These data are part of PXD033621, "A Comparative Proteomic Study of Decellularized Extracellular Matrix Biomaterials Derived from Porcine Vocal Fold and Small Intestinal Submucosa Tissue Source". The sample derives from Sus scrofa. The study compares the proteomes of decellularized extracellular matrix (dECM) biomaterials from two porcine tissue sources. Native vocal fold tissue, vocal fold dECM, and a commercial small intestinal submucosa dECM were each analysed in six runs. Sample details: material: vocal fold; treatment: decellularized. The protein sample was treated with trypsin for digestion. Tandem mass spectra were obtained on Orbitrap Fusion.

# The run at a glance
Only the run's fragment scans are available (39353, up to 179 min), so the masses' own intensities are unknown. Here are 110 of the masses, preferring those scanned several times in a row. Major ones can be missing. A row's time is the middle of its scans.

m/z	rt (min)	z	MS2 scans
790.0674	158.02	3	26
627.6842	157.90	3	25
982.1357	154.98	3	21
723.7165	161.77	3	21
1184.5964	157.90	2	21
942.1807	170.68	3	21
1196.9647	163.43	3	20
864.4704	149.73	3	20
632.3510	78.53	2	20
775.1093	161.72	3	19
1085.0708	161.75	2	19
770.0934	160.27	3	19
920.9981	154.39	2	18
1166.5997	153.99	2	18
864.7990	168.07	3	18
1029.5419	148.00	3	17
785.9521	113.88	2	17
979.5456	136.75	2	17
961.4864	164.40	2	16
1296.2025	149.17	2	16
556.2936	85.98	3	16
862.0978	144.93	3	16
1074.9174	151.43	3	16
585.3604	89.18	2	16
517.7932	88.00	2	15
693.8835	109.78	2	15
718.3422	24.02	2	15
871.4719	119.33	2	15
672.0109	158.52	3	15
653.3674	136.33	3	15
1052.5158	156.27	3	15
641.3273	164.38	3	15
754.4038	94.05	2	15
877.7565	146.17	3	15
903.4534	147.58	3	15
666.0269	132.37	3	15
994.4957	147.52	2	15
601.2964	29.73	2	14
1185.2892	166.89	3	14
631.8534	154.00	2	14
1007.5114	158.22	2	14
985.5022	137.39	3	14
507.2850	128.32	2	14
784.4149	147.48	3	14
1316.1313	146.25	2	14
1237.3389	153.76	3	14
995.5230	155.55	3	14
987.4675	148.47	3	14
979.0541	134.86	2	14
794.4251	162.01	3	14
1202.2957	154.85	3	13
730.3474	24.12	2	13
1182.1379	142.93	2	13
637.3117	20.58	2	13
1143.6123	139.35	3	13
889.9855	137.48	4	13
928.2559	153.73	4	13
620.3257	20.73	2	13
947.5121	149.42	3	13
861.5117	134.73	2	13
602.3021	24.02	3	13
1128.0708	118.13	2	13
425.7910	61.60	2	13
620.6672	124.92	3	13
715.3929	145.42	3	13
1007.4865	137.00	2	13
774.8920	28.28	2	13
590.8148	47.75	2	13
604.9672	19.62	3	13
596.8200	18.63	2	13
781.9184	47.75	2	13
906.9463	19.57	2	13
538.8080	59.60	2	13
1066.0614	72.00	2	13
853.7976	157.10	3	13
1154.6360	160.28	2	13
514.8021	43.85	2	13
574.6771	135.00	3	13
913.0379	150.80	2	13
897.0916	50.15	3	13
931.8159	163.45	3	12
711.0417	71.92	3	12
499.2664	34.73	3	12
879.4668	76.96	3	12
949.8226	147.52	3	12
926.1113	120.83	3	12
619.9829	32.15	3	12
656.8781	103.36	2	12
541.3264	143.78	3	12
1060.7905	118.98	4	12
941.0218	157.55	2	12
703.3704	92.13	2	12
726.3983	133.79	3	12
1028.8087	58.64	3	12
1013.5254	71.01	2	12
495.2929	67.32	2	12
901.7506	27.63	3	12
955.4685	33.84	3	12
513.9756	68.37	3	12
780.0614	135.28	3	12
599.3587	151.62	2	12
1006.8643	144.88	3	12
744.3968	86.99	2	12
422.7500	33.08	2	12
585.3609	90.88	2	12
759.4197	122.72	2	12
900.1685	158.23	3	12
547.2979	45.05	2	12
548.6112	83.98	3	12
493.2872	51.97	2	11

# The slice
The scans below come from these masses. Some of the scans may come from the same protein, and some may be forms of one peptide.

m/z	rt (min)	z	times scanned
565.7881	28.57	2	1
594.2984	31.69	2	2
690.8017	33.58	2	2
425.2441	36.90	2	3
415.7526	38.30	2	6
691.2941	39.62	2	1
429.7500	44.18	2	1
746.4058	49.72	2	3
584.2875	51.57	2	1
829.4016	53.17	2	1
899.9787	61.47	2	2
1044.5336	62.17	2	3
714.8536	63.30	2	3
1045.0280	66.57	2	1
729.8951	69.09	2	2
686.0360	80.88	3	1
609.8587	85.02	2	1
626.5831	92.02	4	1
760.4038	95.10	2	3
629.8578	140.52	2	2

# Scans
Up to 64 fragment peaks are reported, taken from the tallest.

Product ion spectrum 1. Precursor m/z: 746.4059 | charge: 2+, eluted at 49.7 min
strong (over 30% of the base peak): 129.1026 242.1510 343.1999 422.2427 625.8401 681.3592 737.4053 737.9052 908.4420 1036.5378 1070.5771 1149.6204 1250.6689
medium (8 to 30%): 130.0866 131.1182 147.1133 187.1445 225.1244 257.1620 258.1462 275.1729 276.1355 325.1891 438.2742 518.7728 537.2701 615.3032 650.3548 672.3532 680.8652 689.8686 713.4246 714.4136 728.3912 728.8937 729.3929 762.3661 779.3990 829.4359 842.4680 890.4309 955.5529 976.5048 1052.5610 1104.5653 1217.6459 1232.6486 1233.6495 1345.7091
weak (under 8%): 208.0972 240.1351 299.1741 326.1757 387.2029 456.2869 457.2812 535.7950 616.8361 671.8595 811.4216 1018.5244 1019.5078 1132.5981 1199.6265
Shortlist:
  LQTLKEELDFQK - very high
Annotation: y1 147.11 | y2 275.17 | y3 422.24 | y4 537.27 | y5 650.35 | y6 779.40 | y7 908.44 | y8 1036.54 | y8^2 518.77 | y9 1149.62 | y10 1250.67 | y10^2 625.84 | y11^2 689.87 | b2 242.15 | b3 343.20 | b4 456.29 | b6 713.42 | b7 842.47 | b8 955.55 | b9 1070.58 | b9^2 535.80 | b10 1217.65 | b11 1345.71 | y1-18 129.10 | y1-17 130.09 | y2-18 257.16 | y2-17 258.15 | y6-17 762.37 | y7-18 890.43 | y8-18 1018.52 | y8-17 1019.51 | y9-17 1132.60 | y10-17 1233.65 | y10-18^2 616.84 | y11-18^2 680.87 | y11-17^2 681.36 | b2-17 225.12 | b3-18 325.19 | b3-17 326.18 | b4-18 438.27 | b9-18 1052.56 | precursor-18^2 737.41 | precursor-17^2 737.91 | FQ internal 276.14

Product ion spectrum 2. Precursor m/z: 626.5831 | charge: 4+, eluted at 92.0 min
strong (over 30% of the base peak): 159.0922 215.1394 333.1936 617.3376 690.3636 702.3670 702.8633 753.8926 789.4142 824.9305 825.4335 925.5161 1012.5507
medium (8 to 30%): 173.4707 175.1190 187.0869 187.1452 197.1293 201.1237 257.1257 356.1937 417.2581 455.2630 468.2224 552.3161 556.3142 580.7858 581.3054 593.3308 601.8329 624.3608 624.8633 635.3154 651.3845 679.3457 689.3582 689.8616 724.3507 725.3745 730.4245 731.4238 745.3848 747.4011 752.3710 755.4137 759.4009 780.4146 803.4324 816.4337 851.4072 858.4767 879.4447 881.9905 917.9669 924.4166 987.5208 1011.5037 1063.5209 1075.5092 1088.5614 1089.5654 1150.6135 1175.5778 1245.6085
Shortlist:
  AGQVVTIWAAGAGATHSPPADLVWK - very high
Annotation: y2 333.19 | y8 925.52 | y9 1012.55 | y13^2 689.86 | y14^2 725.37 | y15^2 753.89 | y16^2 789.41 | y17^2 824.93 | y18^2 917.97 | b3 257.13 | b4 356.19 | b5 455.26 | b6 556.31 | y15-17^2 745.38 | b7-18 651.38 | PPADLV internal 593.33 | immonium W 159.09 | y13^2 13C 690.36 | y17^2 13C 825.43

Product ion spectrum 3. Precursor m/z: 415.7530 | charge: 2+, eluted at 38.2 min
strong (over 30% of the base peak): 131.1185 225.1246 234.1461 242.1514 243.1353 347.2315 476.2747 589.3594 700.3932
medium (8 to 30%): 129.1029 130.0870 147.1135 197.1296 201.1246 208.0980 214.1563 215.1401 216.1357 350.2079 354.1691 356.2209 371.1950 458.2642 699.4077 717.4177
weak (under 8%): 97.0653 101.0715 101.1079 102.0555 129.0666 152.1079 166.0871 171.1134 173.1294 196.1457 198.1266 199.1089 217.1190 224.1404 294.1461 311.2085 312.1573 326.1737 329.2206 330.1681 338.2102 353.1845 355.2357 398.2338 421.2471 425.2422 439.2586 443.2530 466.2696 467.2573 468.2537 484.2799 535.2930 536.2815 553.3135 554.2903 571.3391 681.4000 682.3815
Shortlist:
  LQLELSK - very high
Annotation: y1 147.11 | y2 234.15 | y3 347.23 | y4 476.27 | y5 589.36 | y6 717.42 | b2 242.15 | b3 355.24 | b4 484.28 | y1-18 129.10 | y1-17 130.09 | y2-18 216.14 | y2-17 217.12 | y3-18 329.22 | y4-18 458.26 | y6-18 699.41 | y6-17 700.39 | y6-18^2 350.21 | b2-18 224.14 | b2-17 225.12 | b3-17 338.21 | b4-18 466.27 | b4-17 467.26 | a2 214.16 | LS-28 internal 173.13 | LS internal 201.12 | LE-28 internal 215.14 | LE internal 243.14 | ELS-18 internal 312.16 | ELS internal 330.17 | QLE-18 internal 353.18 | LEL internal 356.22 | QLE internal 371.20 | LELS internal 443.25 | immonium Q 101.07 | immonium K 101.11 | immonium E 102.06

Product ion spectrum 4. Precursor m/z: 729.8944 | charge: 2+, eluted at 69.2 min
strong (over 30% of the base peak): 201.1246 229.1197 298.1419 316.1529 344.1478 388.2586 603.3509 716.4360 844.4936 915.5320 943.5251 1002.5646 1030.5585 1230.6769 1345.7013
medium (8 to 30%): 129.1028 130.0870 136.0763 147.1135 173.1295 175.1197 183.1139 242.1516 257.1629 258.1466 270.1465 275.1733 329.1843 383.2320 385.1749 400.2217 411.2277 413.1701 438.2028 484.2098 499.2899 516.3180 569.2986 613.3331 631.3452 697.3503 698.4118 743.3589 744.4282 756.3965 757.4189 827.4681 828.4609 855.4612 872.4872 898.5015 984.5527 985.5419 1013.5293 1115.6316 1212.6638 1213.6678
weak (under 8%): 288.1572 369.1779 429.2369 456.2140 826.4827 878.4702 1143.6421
Shortlist:
  IDSLS[+27.9949]AQLSQLQK - moderate
  IDSLSAQLS[+27.9949]QLQK - very low
The fragments leave the site open.
Annotation (first sequence): y1 147.11 | y2 275.17 | y3 388.26 | y4 516.32 | y5 603.35 | y6 716.44 | y7 844.49 | y8 915.53 | y9 1030.56 | y10 1143.64 | y11 1230.68 | y12 1345.70 | b2 229.12 | b3 316.15 | b4 429.24 | b7 743.36 | y1-18 129.10 | y1-17 130.09 | y2-18 257.16 | y2-17 258.15 | y4-17 499.29 | y7-18 826.48 | y7-17 827.47 | y8-17 898.50 | y9-17 1013.53 | y11-18 1212.66 | b3-18 298.14 | b4-18 411.23 | a2 201.12 | a3 288.16 | QL internal 242.15 | QLS internal 329.18 | AQLS internal 400.22 | y11-18 13C 1213.67

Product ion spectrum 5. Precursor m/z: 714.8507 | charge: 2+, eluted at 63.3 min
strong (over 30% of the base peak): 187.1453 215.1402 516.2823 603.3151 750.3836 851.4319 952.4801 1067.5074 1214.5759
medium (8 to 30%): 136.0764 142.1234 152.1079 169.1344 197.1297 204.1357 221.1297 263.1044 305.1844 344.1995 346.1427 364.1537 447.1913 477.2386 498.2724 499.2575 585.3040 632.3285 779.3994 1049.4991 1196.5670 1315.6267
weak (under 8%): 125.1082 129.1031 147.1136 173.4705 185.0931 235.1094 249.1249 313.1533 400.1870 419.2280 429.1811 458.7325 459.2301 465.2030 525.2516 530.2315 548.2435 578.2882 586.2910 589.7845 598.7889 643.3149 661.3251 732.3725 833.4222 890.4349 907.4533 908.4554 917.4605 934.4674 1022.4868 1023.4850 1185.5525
Shortlist:
  LTFDTTFSPNTGK - very high
Annotation: y1 147.11 | y2 204.14 | y3 305.18 | y4 419.23 | y5 516.28 | y6 603.32 | y7 750.38 | y8 851.43 | y9 952.48 | y10 1067.51 | y11 1214.58 | y12 1315.63 | b2 215.14 | b4 477.24 | b5 578.29 | y1-18 129.10 | y5-18 498.27 | y5-17 499.26 | y6-18 585.30 | y6-17 586.29 | y7-18 732.37 | y8-18 833.42 | y9-18 934.47 | y10-18 1049.50 | y10-18^2 525.25 | y11-18 1196.57 | y11-18^2 598.79 | b2-18 197.13 | b3-18 344.20 | b4-18 459.23 | b6-18 661.33 | a2 187.15 | SP internal 185.09 | TF-28 internal 221.13 | FS internal 235.11 | TF internal 249.12 | FD internal 263.10 | PNT internal 313.15 | TFD-18 internal 346.14 | TFD internal 364.15 | SPNT internal 400.19 | TFDT internal 465.20

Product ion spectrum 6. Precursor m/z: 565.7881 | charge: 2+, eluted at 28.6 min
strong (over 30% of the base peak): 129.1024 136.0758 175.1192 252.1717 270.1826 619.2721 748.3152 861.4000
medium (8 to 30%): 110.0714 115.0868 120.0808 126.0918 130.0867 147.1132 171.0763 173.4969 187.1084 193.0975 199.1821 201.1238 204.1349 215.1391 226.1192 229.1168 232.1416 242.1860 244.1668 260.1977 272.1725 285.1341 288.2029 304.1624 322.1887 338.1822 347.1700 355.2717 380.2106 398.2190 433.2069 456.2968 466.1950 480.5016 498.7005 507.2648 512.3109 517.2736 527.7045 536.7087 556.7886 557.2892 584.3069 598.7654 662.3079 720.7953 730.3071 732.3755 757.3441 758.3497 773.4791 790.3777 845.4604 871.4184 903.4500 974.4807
Shortlist:
  [+27.9949]-KLLEGEEER - moderate
  K[+27.9949]LLEGEEER - very low
The fragments leave the site open.
Annotation (first sequence): y1 175.12 | y2 304.16 | y3 433.21 | y5 619.27 | y6 748.32 | y7 861.40 | y8 974.48 | b2 270.18 | b4 512.31 | y6-18 730.31 | b2-18 252.17 | a1 129.10 | a2 242.19 | a3 355.27 | precursor-18^2 556.79

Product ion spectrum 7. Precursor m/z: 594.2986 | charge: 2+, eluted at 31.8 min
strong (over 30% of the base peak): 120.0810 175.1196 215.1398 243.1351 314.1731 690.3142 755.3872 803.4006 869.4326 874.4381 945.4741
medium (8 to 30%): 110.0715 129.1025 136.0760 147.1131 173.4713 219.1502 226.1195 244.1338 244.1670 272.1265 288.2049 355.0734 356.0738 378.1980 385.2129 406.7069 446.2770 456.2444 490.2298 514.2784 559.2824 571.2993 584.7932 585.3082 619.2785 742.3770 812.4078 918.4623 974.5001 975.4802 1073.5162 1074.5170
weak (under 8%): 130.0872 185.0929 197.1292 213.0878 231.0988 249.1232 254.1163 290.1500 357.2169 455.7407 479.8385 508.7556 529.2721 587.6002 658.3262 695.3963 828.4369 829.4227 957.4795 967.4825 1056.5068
Shortlist:
  LEAAIAEAEDR - very high
Annotation: y1 175.12 | y2 290.15 | y4 490.23 | y5 619.28 | y6 690.31 | y7 803.40 | y8 874.44 | y9 945.47 | y10 1074.52 | b2 243.14 | b3 314.17 | b4 385.21 | y10-18 1056.51 | a2 215.14 | a4 357.22 | precursor-18^2 585.31 | EAA-18 internal 254.12 | EAA internal 272.13

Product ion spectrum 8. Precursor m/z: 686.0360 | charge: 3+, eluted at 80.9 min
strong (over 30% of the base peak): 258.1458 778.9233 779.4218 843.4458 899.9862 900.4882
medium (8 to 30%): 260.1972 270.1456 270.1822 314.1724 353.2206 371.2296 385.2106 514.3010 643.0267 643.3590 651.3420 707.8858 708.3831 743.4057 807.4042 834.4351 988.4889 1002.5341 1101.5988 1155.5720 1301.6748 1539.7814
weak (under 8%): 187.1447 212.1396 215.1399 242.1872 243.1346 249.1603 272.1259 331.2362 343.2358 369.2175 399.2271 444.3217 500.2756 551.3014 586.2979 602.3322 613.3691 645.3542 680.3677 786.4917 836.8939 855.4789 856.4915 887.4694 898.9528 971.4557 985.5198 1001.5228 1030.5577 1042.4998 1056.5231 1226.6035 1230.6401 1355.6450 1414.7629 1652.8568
Shortlist:
  AK[+58.0055]LEAAIAEAEDRGELALK - moderate
Annotation: y2 260.20 | y3 331.24 | y4 444.32 | y7 786.49 | y9 1030.56 | y10 1101.60 | y10^2 551.30 | y11 1230.64 | y12 1301.67 | y12^2 651.34 | y13 1414.76 | y13^2 707.89 | y14^2 743.41 | y15^2 778.92 | y16^2 843.45 | y17^2 899.99 | b2 258.15 | b3 371.23 | b4 500.28 | b17^2 898.95 | y2-18 242.19 | y16-18^2 834.44 | b3-18 353.22 | b7-18^2 369.22 | a3 343.24 | precursor-17^3 680.37 | LE-28 internal 215.14 | LE internal 243.13 | EAA internal 272.13 | LEA internal 314.17 | LEAA internal 385.21 | y13^2 13C 708.38 | y15^2 13C 779.42 | y17^2 13C 900.49

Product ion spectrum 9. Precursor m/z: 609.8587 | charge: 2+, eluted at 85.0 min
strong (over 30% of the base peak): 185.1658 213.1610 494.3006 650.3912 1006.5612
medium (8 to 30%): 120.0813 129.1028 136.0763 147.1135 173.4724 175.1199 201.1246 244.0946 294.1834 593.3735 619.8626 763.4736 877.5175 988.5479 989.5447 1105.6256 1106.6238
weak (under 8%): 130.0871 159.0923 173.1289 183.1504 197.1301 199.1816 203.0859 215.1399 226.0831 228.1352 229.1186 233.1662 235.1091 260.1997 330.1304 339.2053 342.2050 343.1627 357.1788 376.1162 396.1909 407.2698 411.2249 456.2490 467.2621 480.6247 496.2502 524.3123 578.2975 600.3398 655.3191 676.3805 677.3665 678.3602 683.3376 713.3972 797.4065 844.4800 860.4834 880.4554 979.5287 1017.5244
Shortlist:
  LVENLGVSLFK - very high
Annotation: y1 147.11 | y2 294.18 | y3 407.27 | y4 494.30 | y5 593.37 | y6 650.39 | y7 763.47 | y8 877.52 | y9 1006.56 | y10 1105.63 | b2 213.16 | b3 342.21 | b4 456.25 | y1-18 129.10 | y1-17 130.09 | y8-17 860.48 | y9-18 988.55 | y9-17 989.54 | a2 185.17 | SL-28 internal 173.13 | SL internal 201.12 | EN-18 internal 226.08 | NL internal 228.14 | VE internal 229.12 | EN internal 244.09 | VEN internal 343.16 | ENL internal 357.18 | immonium F 120.08 | y10 13C 1106.62

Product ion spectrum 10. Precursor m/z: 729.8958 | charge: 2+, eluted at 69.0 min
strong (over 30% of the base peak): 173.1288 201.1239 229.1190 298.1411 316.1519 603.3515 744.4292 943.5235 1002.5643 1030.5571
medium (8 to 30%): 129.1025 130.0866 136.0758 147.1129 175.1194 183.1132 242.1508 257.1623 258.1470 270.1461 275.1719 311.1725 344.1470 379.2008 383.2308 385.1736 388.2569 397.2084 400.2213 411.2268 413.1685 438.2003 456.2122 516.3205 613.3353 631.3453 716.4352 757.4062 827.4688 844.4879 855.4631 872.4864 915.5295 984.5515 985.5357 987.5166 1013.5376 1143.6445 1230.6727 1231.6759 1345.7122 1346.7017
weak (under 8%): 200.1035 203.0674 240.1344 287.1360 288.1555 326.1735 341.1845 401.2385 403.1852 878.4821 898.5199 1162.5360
Shortlist:
  IDSLSAQLS[+27.9949]QLQK - moderate
  IDSLS[+27.9949]AQLSQLQK - very low
The fragments leave the site open.
Annotation (first sequence): y1 147.11 | y2 275.17 | y3 388.26 | y4 516.32 | y5 631.35 | y6 744.43 | y7 872.49 | y8 943.52 | y9 1030.56 | y10 1143.64 | y11 1230.67 | y12 1345.71 | b2 229.12 | b3 316.15 | y1-18 129.10 | y1-17 130.09 | y2-18 257.16 | y2-17 258.15 | y5-18 613.34 | y7-17 855.46 | y9-17 1013.54 | b3-18 298.14 | b4-18 411.23 | a2 201.12 | a3 288.16 | AQ internal 200.10 | DS internal 203.07 | QL internal 242.15 | SAQ internal 287.14 | LSAQ internal 400.22 | DSLS internal 403.19 | y11 13C 1231.68

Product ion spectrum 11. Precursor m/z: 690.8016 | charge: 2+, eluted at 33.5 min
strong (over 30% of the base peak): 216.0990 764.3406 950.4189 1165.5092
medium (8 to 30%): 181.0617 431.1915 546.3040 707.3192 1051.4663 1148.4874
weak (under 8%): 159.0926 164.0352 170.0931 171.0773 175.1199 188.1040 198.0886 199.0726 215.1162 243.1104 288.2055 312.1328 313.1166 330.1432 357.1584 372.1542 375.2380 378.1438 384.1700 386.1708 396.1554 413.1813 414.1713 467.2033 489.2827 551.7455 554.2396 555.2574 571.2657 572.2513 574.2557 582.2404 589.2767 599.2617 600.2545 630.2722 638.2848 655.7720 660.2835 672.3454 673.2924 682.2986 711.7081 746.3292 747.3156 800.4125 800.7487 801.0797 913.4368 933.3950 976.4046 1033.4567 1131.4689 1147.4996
Shortlist:
  SQNTWGC[+58.0055]GNSLR - very high
Annotation: y1 175.12 | y2 288.21 | y3 375.24 | y4 489.28 | y5 546.30 | y6 707.32 | y7 764.34 | y8 950.42 | y9 1051.47 | y10 1165.51 | b2 216.10 | b3 330.14 | b4 431.19 | y7-18 746.33 | y7-17 747.32 | y8-17 933.40 | y8-17^2 467.20 | y9-18 1033.46 | y10-18 1147.50 | y10-17 1148.49 | y10-18^2 574.26 | y11-18^2 638.28 | b2-18 198.09 | b2-17 199.07 | b3-18 312.13 | b3-17 313.12 | b4-18 413.18 | b5-18 599.26 | a2 188.10 | precursor-17^2 682.30 | QN-28 internal 215.12 | QN internal 243.11 | immonium W 159.09

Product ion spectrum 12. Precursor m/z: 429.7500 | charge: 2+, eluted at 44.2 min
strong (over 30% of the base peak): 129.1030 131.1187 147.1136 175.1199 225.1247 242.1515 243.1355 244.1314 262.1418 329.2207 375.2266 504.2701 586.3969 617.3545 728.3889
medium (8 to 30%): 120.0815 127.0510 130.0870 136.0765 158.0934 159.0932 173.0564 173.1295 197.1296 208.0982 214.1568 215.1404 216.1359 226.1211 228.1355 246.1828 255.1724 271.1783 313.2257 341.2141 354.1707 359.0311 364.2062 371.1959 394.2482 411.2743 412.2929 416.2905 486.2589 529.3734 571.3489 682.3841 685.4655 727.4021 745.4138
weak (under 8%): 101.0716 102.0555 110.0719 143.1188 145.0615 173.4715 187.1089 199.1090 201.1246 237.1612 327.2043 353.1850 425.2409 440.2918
Against scan 3, this peptide measures about 27.99 Da heavier. The peaks in common include scan 3's b2 and y1. Moved by the same mass: scan 3's y2 to 262.14, y3 to 375.23, y4 to 504.27, y5 to 617.35, y6 to 745.41.
Shortlist:
  LQLELS[+27.9949]K - high
Annotation: y1 147.11 | y2 262.14 | y3 375.23 | y4 504.27 | y5 617.35 | y6 745.41 | b2 242.15 | y1-18 129.10 | y1-17 130.09 | y2-18 244.13 | y4-18 486.26 | y6-18 727.40 | y6-17 728.39 | y6-18^2 364.21 | b2-17 225.12 | a2 214.16 | QLE-18 internal 353.19 | QLE internal 371.20 | immonium Q 101.07 | immonium E 102.06

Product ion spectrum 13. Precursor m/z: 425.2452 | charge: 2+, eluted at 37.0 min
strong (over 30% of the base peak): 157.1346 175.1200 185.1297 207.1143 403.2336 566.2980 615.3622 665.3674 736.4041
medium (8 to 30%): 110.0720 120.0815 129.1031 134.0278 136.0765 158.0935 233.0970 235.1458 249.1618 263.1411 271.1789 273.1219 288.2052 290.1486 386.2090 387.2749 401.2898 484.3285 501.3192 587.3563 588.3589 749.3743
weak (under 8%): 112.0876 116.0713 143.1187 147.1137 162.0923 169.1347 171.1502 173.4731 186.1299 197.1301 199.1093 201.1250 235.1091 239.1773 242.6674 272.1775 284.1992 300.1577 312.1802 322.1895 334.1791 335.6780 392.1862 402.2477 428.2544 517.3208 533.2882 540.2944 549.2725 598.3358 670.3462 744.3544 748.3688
Shortlist:
  LAVYIDR - very high
Annotation: y1 175.12 | y2 290.15 | y3 403.23 | y4 566.30 | y5 665.37 | y6 736.40 | b2 185.13 | b3 284.20 | y1-17 158.09 | y2-17 273.12 | y3-17 386.21 | y4-17 549.27 | a2 157.13 | VY-28 internal 235.15 | VY internal 263.14 | AVY internal 334.18 | YID internal 392.19 | immonium R-17 112.09 | immonium Y 136.08

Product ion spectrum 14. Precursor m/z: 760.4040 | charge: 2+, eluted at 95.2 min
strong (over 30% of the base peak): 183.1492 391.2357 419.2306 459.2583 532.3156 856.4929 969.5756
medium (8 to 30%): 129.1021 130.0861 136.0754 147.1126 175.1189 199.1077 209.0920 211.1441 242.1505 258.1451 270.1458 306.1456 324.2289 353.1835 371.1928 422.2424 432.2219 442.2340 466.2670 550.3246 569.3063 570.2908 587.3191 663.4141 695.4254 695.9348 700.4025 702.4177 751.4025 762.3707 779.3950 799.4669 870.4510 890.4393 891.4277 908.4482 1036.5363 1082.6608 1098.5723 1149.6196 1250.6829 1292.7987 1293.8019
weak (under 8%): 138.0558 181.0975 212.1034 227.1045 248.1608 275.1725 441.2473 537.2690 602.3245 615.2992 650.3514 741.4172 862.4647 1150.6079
Compared with scan 1, the neutral mass is about 28.00 Da heavier. Recurring here: scan 1's y3, y4, y5, y6, y7, y8, y9 and y10. Moved by the same mass: scan 1's b2 to 270.15, b3 to 371.19, b6 to 741.42, b7 to 870.45, b9 to 1098.57.
Shortlist:
  [+27.9949]-LQTLKEELDFQK - high
Annotation: y1 147.11 | y2 275.17 | y3 422.24 | y4 537.27 | y5 650.35 | y6 779.40 | y7 908.45 | y8 1036.54 | y9 1149.62 | y10 1250.68 | b2 270.15 | b3 371.19 | b6 741.42 | b7 870.45 | b9 1098.57 | y1-18 129.10 | y1-17 130.09 | y2-17 258.15 | y6-17 762.37 | y7-18 890.44 | b3-18 353.18 | b4-18 466.27 | a2 242.15 | precursor-18^2 751.40

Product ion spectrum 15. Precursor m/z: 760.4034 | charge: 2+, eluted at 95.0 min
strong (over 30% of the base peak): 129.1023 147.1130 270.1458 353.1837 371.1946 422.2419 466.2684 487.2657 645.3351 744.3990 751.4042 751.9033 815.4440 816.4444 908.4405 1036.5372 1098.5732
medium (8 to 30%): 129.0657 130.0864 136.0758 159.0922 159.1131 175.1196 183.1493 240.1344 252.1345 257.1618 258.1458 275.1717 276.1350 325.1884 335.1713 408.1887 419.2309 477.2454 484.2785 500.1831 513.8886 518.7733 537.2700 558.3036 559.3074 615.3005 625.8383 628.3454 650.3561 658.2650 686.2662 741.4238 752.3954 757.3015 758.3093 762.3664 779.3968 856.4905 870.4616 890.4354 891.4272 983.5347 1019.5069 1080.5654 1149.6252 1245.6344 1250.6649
Same precursor as scan 14 and at about the same time. Shared peaks include scan 14's y3, y4, y5, y6, y7, y8, y9 and y10.
Shortlist:
  [+27.9949]-LQTLKEELDFQK - high
Annotation: y1 147.11 | y2 275.17 | y3 422.24 | y4 537.27 | y5 650.36 | y6 779.40 | y7 908.44 | y8 1036.54 | y8^2 518.77 | y9 1149.63 | y10 1250.66 | y10^2 625.84 | b2 270.15 | b3 371.19 | b4 484.28 | b6 741.42 | b7 870.46 | b9 1098.57 | b10 1245.63 | y1-18 129.10 | y1-17 130.09 | y2-18 257.16 | y2-17 258.15 | y6-17 762.37 | y7-18 890.44 | y8-17 1019.51 | b2-18 252.13 | b3-18 353.18 | b4-18 466.27 | b9-18 1080.57 | precursor-18^2 751.40 | FQ internal 276.14 | precursor-18^2 13C 751.90

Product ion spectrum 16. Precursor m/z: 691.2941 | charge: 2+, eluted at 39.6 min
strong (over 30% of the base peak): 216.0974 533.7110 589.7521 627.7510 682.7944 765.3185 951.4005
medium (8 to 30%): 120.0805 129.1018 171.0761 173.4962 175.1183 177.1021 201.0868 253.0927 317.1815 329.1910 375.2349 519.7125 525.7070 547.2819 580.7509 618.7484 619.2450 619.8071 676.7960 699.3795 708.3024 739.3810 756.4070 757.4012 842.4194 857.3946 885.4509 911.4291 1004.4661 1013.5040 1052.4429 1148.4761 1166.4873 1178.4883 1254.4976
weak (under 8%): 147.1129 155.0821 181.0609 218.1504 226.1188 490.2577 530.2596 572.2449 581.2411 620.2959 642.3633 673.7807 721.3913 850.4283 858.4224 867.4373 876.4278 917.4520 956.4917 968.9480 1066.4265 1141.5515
Relative to scan 11, the neutral mass is about 0.98 Da heavier. Recurring here: that scan's b2, y1 and y3. Shifted by that mass: that scan's y4 to 490.26, y5 to 547.28, y6 to 708.30, y7 to 765.32, y8 to 951.40.
Shortlist:
  SQNTWGC[+58.0055]GN[+0.9840]SLR - very high
Annotation: y1 175.12 | y3 375.23 | y4 490.26 | y5 547.28 | y6 708.30 | y7 765.32 | y8 951.40 | y9 1052.44 | y10 1166.49 | b2 216.10 | y5-17 530.26 | y10-18 1148.48

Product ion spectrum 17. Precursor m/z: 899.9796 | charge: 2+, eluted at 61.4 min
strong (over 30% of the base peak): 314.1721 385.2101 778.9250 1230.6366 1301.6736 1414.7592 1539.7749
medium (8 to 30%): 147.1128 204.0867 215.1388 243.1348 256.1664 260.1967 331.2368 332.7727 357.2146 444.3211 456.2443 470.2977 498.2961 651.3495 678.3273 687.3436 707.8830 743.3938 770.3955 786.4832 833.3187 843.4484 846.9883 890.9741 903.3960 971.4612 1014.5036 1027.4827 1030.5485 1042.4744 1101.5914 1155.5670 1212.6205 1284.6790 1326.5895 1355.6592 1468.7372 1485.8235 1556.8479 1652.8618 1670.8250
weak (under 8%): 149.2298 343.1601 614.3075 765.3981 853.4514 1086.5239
Compared with scan 7, this peptide measures about 611.36 Da heavier. The peaks in common include that scan's b2, b3 and b4. Moved by the same mass: scan 7's y1 to 786.48 (y7 here), y4 to 1101.59 (y10 here), y5 to 1230.64 (y11 here), y6 to 1301.67 (y12 here), y7 to 1414.76 (y13 here).
Shortlist:
  LEAAIAEAEDRGELALK - very high
Annotation: y1 147.11 | y2 260.20 | y3 331.24 | y4 444.32 | y7 786.48 | y9 1030.55 | y10 1101.59 | y11 1230.64 | y12 1301.67 | y12^2 651.35 | y13 1414.76 | y13^2 707.88 | y14^2 743.39 | y15 1556.85 | y15^2 778.93 | y16^2 843.45 | b2 243.13 | b3 314.17 | b4 385.21 | b5 498.30 | b13 1355.66 | b13^2 678.33 | b14 1468.74 | b15 1539.77 | b15^2 770.40 | b16 1652.86 | y11-18 1212.62 | a2 215.14 | a4 357.21 | a5 470.30 | precursor-18^2 890.97 | AAI internal 256.17

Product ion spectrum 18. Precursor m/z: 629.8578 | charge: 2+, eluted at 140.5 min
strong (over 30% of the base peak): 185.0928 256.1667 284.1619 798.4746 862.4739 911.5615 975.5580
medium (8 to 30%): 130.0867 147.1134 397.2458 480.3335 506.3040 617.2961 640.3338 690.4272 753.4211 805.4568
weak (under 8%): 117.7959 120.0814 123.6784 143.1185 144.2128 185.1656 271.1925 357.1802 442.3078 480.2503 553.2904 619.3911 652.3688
Shortlist:
  [+42.0106]-AAVLGDALM[+15.9949]LVK - very high
Annotation: y1 147.11 | y4 506.30 | y5 619.39 | y6 690.43 | y7 805.46 | y8 862.47 | y9 975.56 | b2 185.09 | b3 284.16 | b4 397.25 | b7 640.33 | b8 753.42 | y1-17 130.09 | y4-64 442.31 | y8-64 798.47 | y9-64 911.56 | a3 256.17 | LGDA internal 357.18

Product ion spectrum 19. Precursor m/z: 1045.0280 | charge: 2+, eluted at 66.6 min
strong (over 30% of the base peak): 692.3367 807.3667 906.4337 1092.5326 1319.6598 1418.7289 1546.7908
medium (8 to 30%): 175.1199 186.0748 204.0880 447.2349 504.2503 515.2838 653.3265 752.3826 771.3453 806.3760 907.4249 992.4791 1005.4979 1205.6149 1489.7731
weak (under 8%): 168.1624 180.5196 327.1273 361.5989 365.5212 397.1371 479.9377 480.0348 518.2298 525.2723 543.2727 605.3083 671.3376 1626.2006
Shortlist:
  LTGDGVGAVNISVVN[+0.9840]STGGAGSR - very high
Annotation: y1 175.12 | y5 447.23 | y6 504.25 | y7 605.31 | y8 692.34 | y9 807.37 | y10 906.43 | y11 1005.50 | y12 1092.53 | y13 1205.61 | y14 1319.66 | y15 1418.73 | y16 1489.77 | y17 1546.79 | b6 543.27 | b8 671.34 | b6-18 525.27 | b8-18 653.33 | a6 515.28

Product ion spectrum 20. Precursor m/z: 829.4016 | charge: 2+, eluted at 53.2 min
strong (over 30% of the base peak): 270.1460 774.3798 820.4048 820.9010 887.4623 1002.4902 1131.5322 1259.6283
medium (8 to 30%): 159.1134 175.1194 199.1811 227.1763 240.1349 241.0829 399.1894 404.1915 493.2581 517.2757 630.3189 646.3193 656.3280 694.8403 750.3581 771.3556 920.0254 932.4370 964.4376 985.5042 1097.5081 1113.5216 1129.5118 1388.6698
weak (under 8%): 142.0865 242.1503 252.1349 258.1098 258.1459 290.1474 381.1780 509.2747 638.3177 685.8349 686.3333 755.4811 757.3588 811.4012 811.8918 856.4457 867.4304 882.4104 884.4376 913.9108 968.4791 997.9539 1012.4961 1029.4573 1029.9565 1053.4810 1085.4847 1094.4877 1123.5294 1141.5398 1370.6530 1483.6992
Shortlist:
  [+27.9949]-LQEKEDLQELNDR - moderate
Annotation: y1 175.12 | y2 290.15 | y3 404.19 | y4 517.28 | y5 646.32 | y6 774.38 | y7 887.46 | y8 1002.49 | y9 1131.53 | y10 1259.63 | y10^2 630.32 | y11 1388.67 | y11^2 694.84 | b1 142.09 | b2 270.15 | b3 399.19 | b5 656.33 | b6 771.36 | b7 884.44 | b8 1012.50 | b9 1141.54 | b12 1483.70 | y9-18 1113.52 | y11-18 1370.65 | y11-18^2 685.83 | y12-17^2 750.36 | b2-18 252.13 | b3-18 381.18 | b4-18 509.27 | b5-18 638.32 | b9-18 1123.53 | a2 242.15 | a7 856.45 | precursor-18^2 820.40 | precursor-17^2 820.90 | EK-18 internal 240.13 | QE internal 258.11 | EK internal 258.15 | y11-18^2 13C 686.33

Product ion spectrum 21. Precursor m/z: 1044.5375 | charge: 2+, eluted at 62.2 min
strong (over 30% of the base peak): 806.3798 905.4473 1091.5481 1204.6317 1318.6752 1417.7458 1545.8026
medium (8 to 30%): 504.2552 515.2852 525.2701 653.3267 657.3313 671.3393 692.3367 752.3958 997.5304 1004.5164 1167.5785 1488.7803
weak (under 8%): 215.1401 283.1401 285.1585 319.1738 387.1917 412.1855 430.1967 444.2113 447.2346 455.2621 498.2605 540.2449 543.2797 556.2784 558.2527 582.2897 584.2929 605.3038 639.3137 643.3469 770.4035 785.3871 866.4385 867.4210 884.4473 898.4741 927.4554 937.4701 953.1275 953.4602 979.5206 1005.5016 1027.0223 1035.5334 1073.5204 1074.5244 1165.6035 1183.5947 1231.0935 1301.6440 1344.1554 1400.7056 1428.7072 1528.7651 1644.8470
Against scan 19, the neutral mass is about 0.98 Da lighter. Shared peaks include that scan's b6, b8, y5, y6, y7 and y8. Moved by the same mass: scan 19's y9 to 806.38, y10 to 905.45, y11 to 1004.52, y12 to 1091.55, y13 to 1204.63.
Shortlist:
  LTGDGVGAVNISVVNSTGGAGSR - very high
Annotation: y3 319.17 | y5 447.23 | y6 504.26 | y7 605.30 | y8 692.34 | y9 806.38 | y10 905.45 | y11 1004.52 | y12 1091.55 | y13 1204.63 | y14 1318.68 | y15 1417.75 | y16 1488.78 | y17 1545.80 | y21^2 937.47 | b2 215.14 | b4 387.19 | b5 444.21 | b6 543.28 | b8 671.34 | b9 770.40 | b10 884.45 | b11 997.53 | y12-17 1074.52 | y14-17 1301.64 | y17-17 1528.77 | b6-18 525.27 | b7-18 582.29 | b8-18 653.33 | b9-18 752.40 | b10-18 866.44 | b10-17 867.42 | b11-18 979.52 | a6 515.29 | a8 643.35 | precursor-18^2 1035.53 | AVN internal 285.16

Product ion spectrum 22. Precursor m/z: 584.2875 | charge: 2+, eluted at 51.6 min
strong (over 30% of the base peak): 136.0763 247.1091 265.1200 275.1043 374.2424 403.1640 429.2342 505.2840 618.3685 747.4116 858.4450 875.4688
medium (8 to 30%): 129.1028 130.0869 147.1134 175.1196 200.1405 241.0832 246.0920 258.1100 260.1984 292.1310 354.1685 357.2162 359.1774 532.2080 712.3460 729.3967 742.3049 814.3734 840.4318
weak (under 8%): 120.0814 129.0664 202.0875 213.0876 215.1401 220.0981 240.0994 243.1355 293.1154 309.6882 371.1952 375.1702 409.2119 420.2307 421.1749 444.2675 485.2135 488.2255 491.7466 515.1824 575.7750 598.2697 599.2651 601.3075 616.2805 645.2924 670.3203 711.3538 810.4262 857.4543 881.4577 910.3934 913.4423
Shortlist:
  EYQELMNIK - very high
Annotation: y1 147.11 | y2 260.20 | y3 374.24 | y4 505.28 | y5 618.37 | y5^2 309.69 | y6 747.41 | y7 875.47 | b2 293.12 | b3 421.17 | y1-18 129.10 | y1-17 130.09 | y3-17 357.22 | y6-18 729.40 | y7-18 857.45 | y7-17 858.45 | y7-18^2 429.23 | b2-18 275.10 | b3-18 403.16 | b4-18 532.21 | b5-18 645.29 | a2 265.12 | precursor-17^2 575.78 | EL-28 internal 215.14 | QE-18 internal 240.10 | EL internal 243.14 | MN internal 246.09 | QE internal 258.11 | YQ internal 292.13 | LMN internal 359.18 | QEL internal 371.20 | immonium Y 136.08

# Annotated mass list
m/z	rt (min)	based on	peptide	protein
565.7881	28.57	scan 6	[+27.9949]-KLLEGEEER (uncertain)	LMNA, if the peptide is right
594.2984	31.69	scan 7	LEAAIAEAEDR	Keratin, type II cytoskeletal 7 (A0A8D0WWS4) (or a close relative)
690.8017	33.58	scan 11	SQNTWGC[+58.0055]GNSLR	LMNA
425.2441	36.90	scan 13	LAVYIDR	LMNA
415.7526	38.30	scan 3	LQLELSK	LMNA (or a close relative)
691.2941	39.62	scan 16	SQNTWGC[+58.0055]GN[+0.9840]SLR	LMNA
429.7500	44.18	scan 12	LQLELS[+27.9949]K	LMNA (or a close relative)
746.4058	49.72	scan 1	LQTLKEELDFQK	LMNA
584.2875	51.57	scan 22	EYQELMNIK	Keratin, type II cytoskeletal 7 (A0A8D0WWS4) (or a close relative)
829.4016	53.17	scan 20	[+27.9949]-LQEKEDLQELNDR (uncertain)	LMNA, if the peptide is right
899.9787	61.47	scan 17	LEAAIAEAEDRGELALK	Keratin, type II cytoskeletal 7 (A0A8D0WWS4) (or a close relative)
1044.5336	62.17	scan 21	LTGDGVGAVNISVVNSTGGAGSR	Keratin, type II cytoskeletal 7 (A0A8D0WWS4) (or a close relative)
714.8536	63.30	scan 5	LTFDTTFSPNTGK	VDAC2
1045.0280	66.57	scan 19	LTGDGVGAVNISVVN[+0.9840]STGGAGSR	Keratin, type II cytoskeletal 7 (A0A8D0WWS4) (or a close relative)
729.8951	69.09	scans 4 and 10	IDSLS[+27.9949]AQLSQLQK (site uncertain)	LMNA
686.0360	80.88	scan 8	AK[+58.0055]LEAAIAEAEDRGELALK (uncertain)	Keratin, type II cytoskeletal 7 (A0A8D0WWS4) (or a close relative), if the peptide is right
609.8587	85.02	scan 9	LVENLGVSLFK	BPIFA2
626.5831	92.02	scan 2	AGQVVTIWAAGAGATHSPPADLVWK	LMNA
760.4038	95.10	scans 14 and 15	[+27.9949]-LQTLKEELDFQK	LMNA
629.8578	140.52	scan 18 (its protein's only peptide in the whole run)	[+42.0106]-AAVLGDALM[+15.9949]LVK	COQ8A (rests on one peptide)

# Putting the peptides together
- Scans 1, 2, 3, 4, 10, 11, 12, 13, 14, 15 and 16: 6 peptides of Prelamin-A/C (LMNA, Q3ZD69). These scans cover residues 42-48, 102-108, 197-208, 299-311 and 491-527 of its 664 residues. 1 of the peptides could also come from a close relative. Scans 6 and 20 may belong here too.
- Scans 7, 17, 19, 21 and 22: 4 peptides of Keratin, type II cytoskeletal 7 (A0A8D0WWS4). These scans cover residues 335-351, 377-385 and 406-428 of its 468 residues. Scan 8 may belong here too.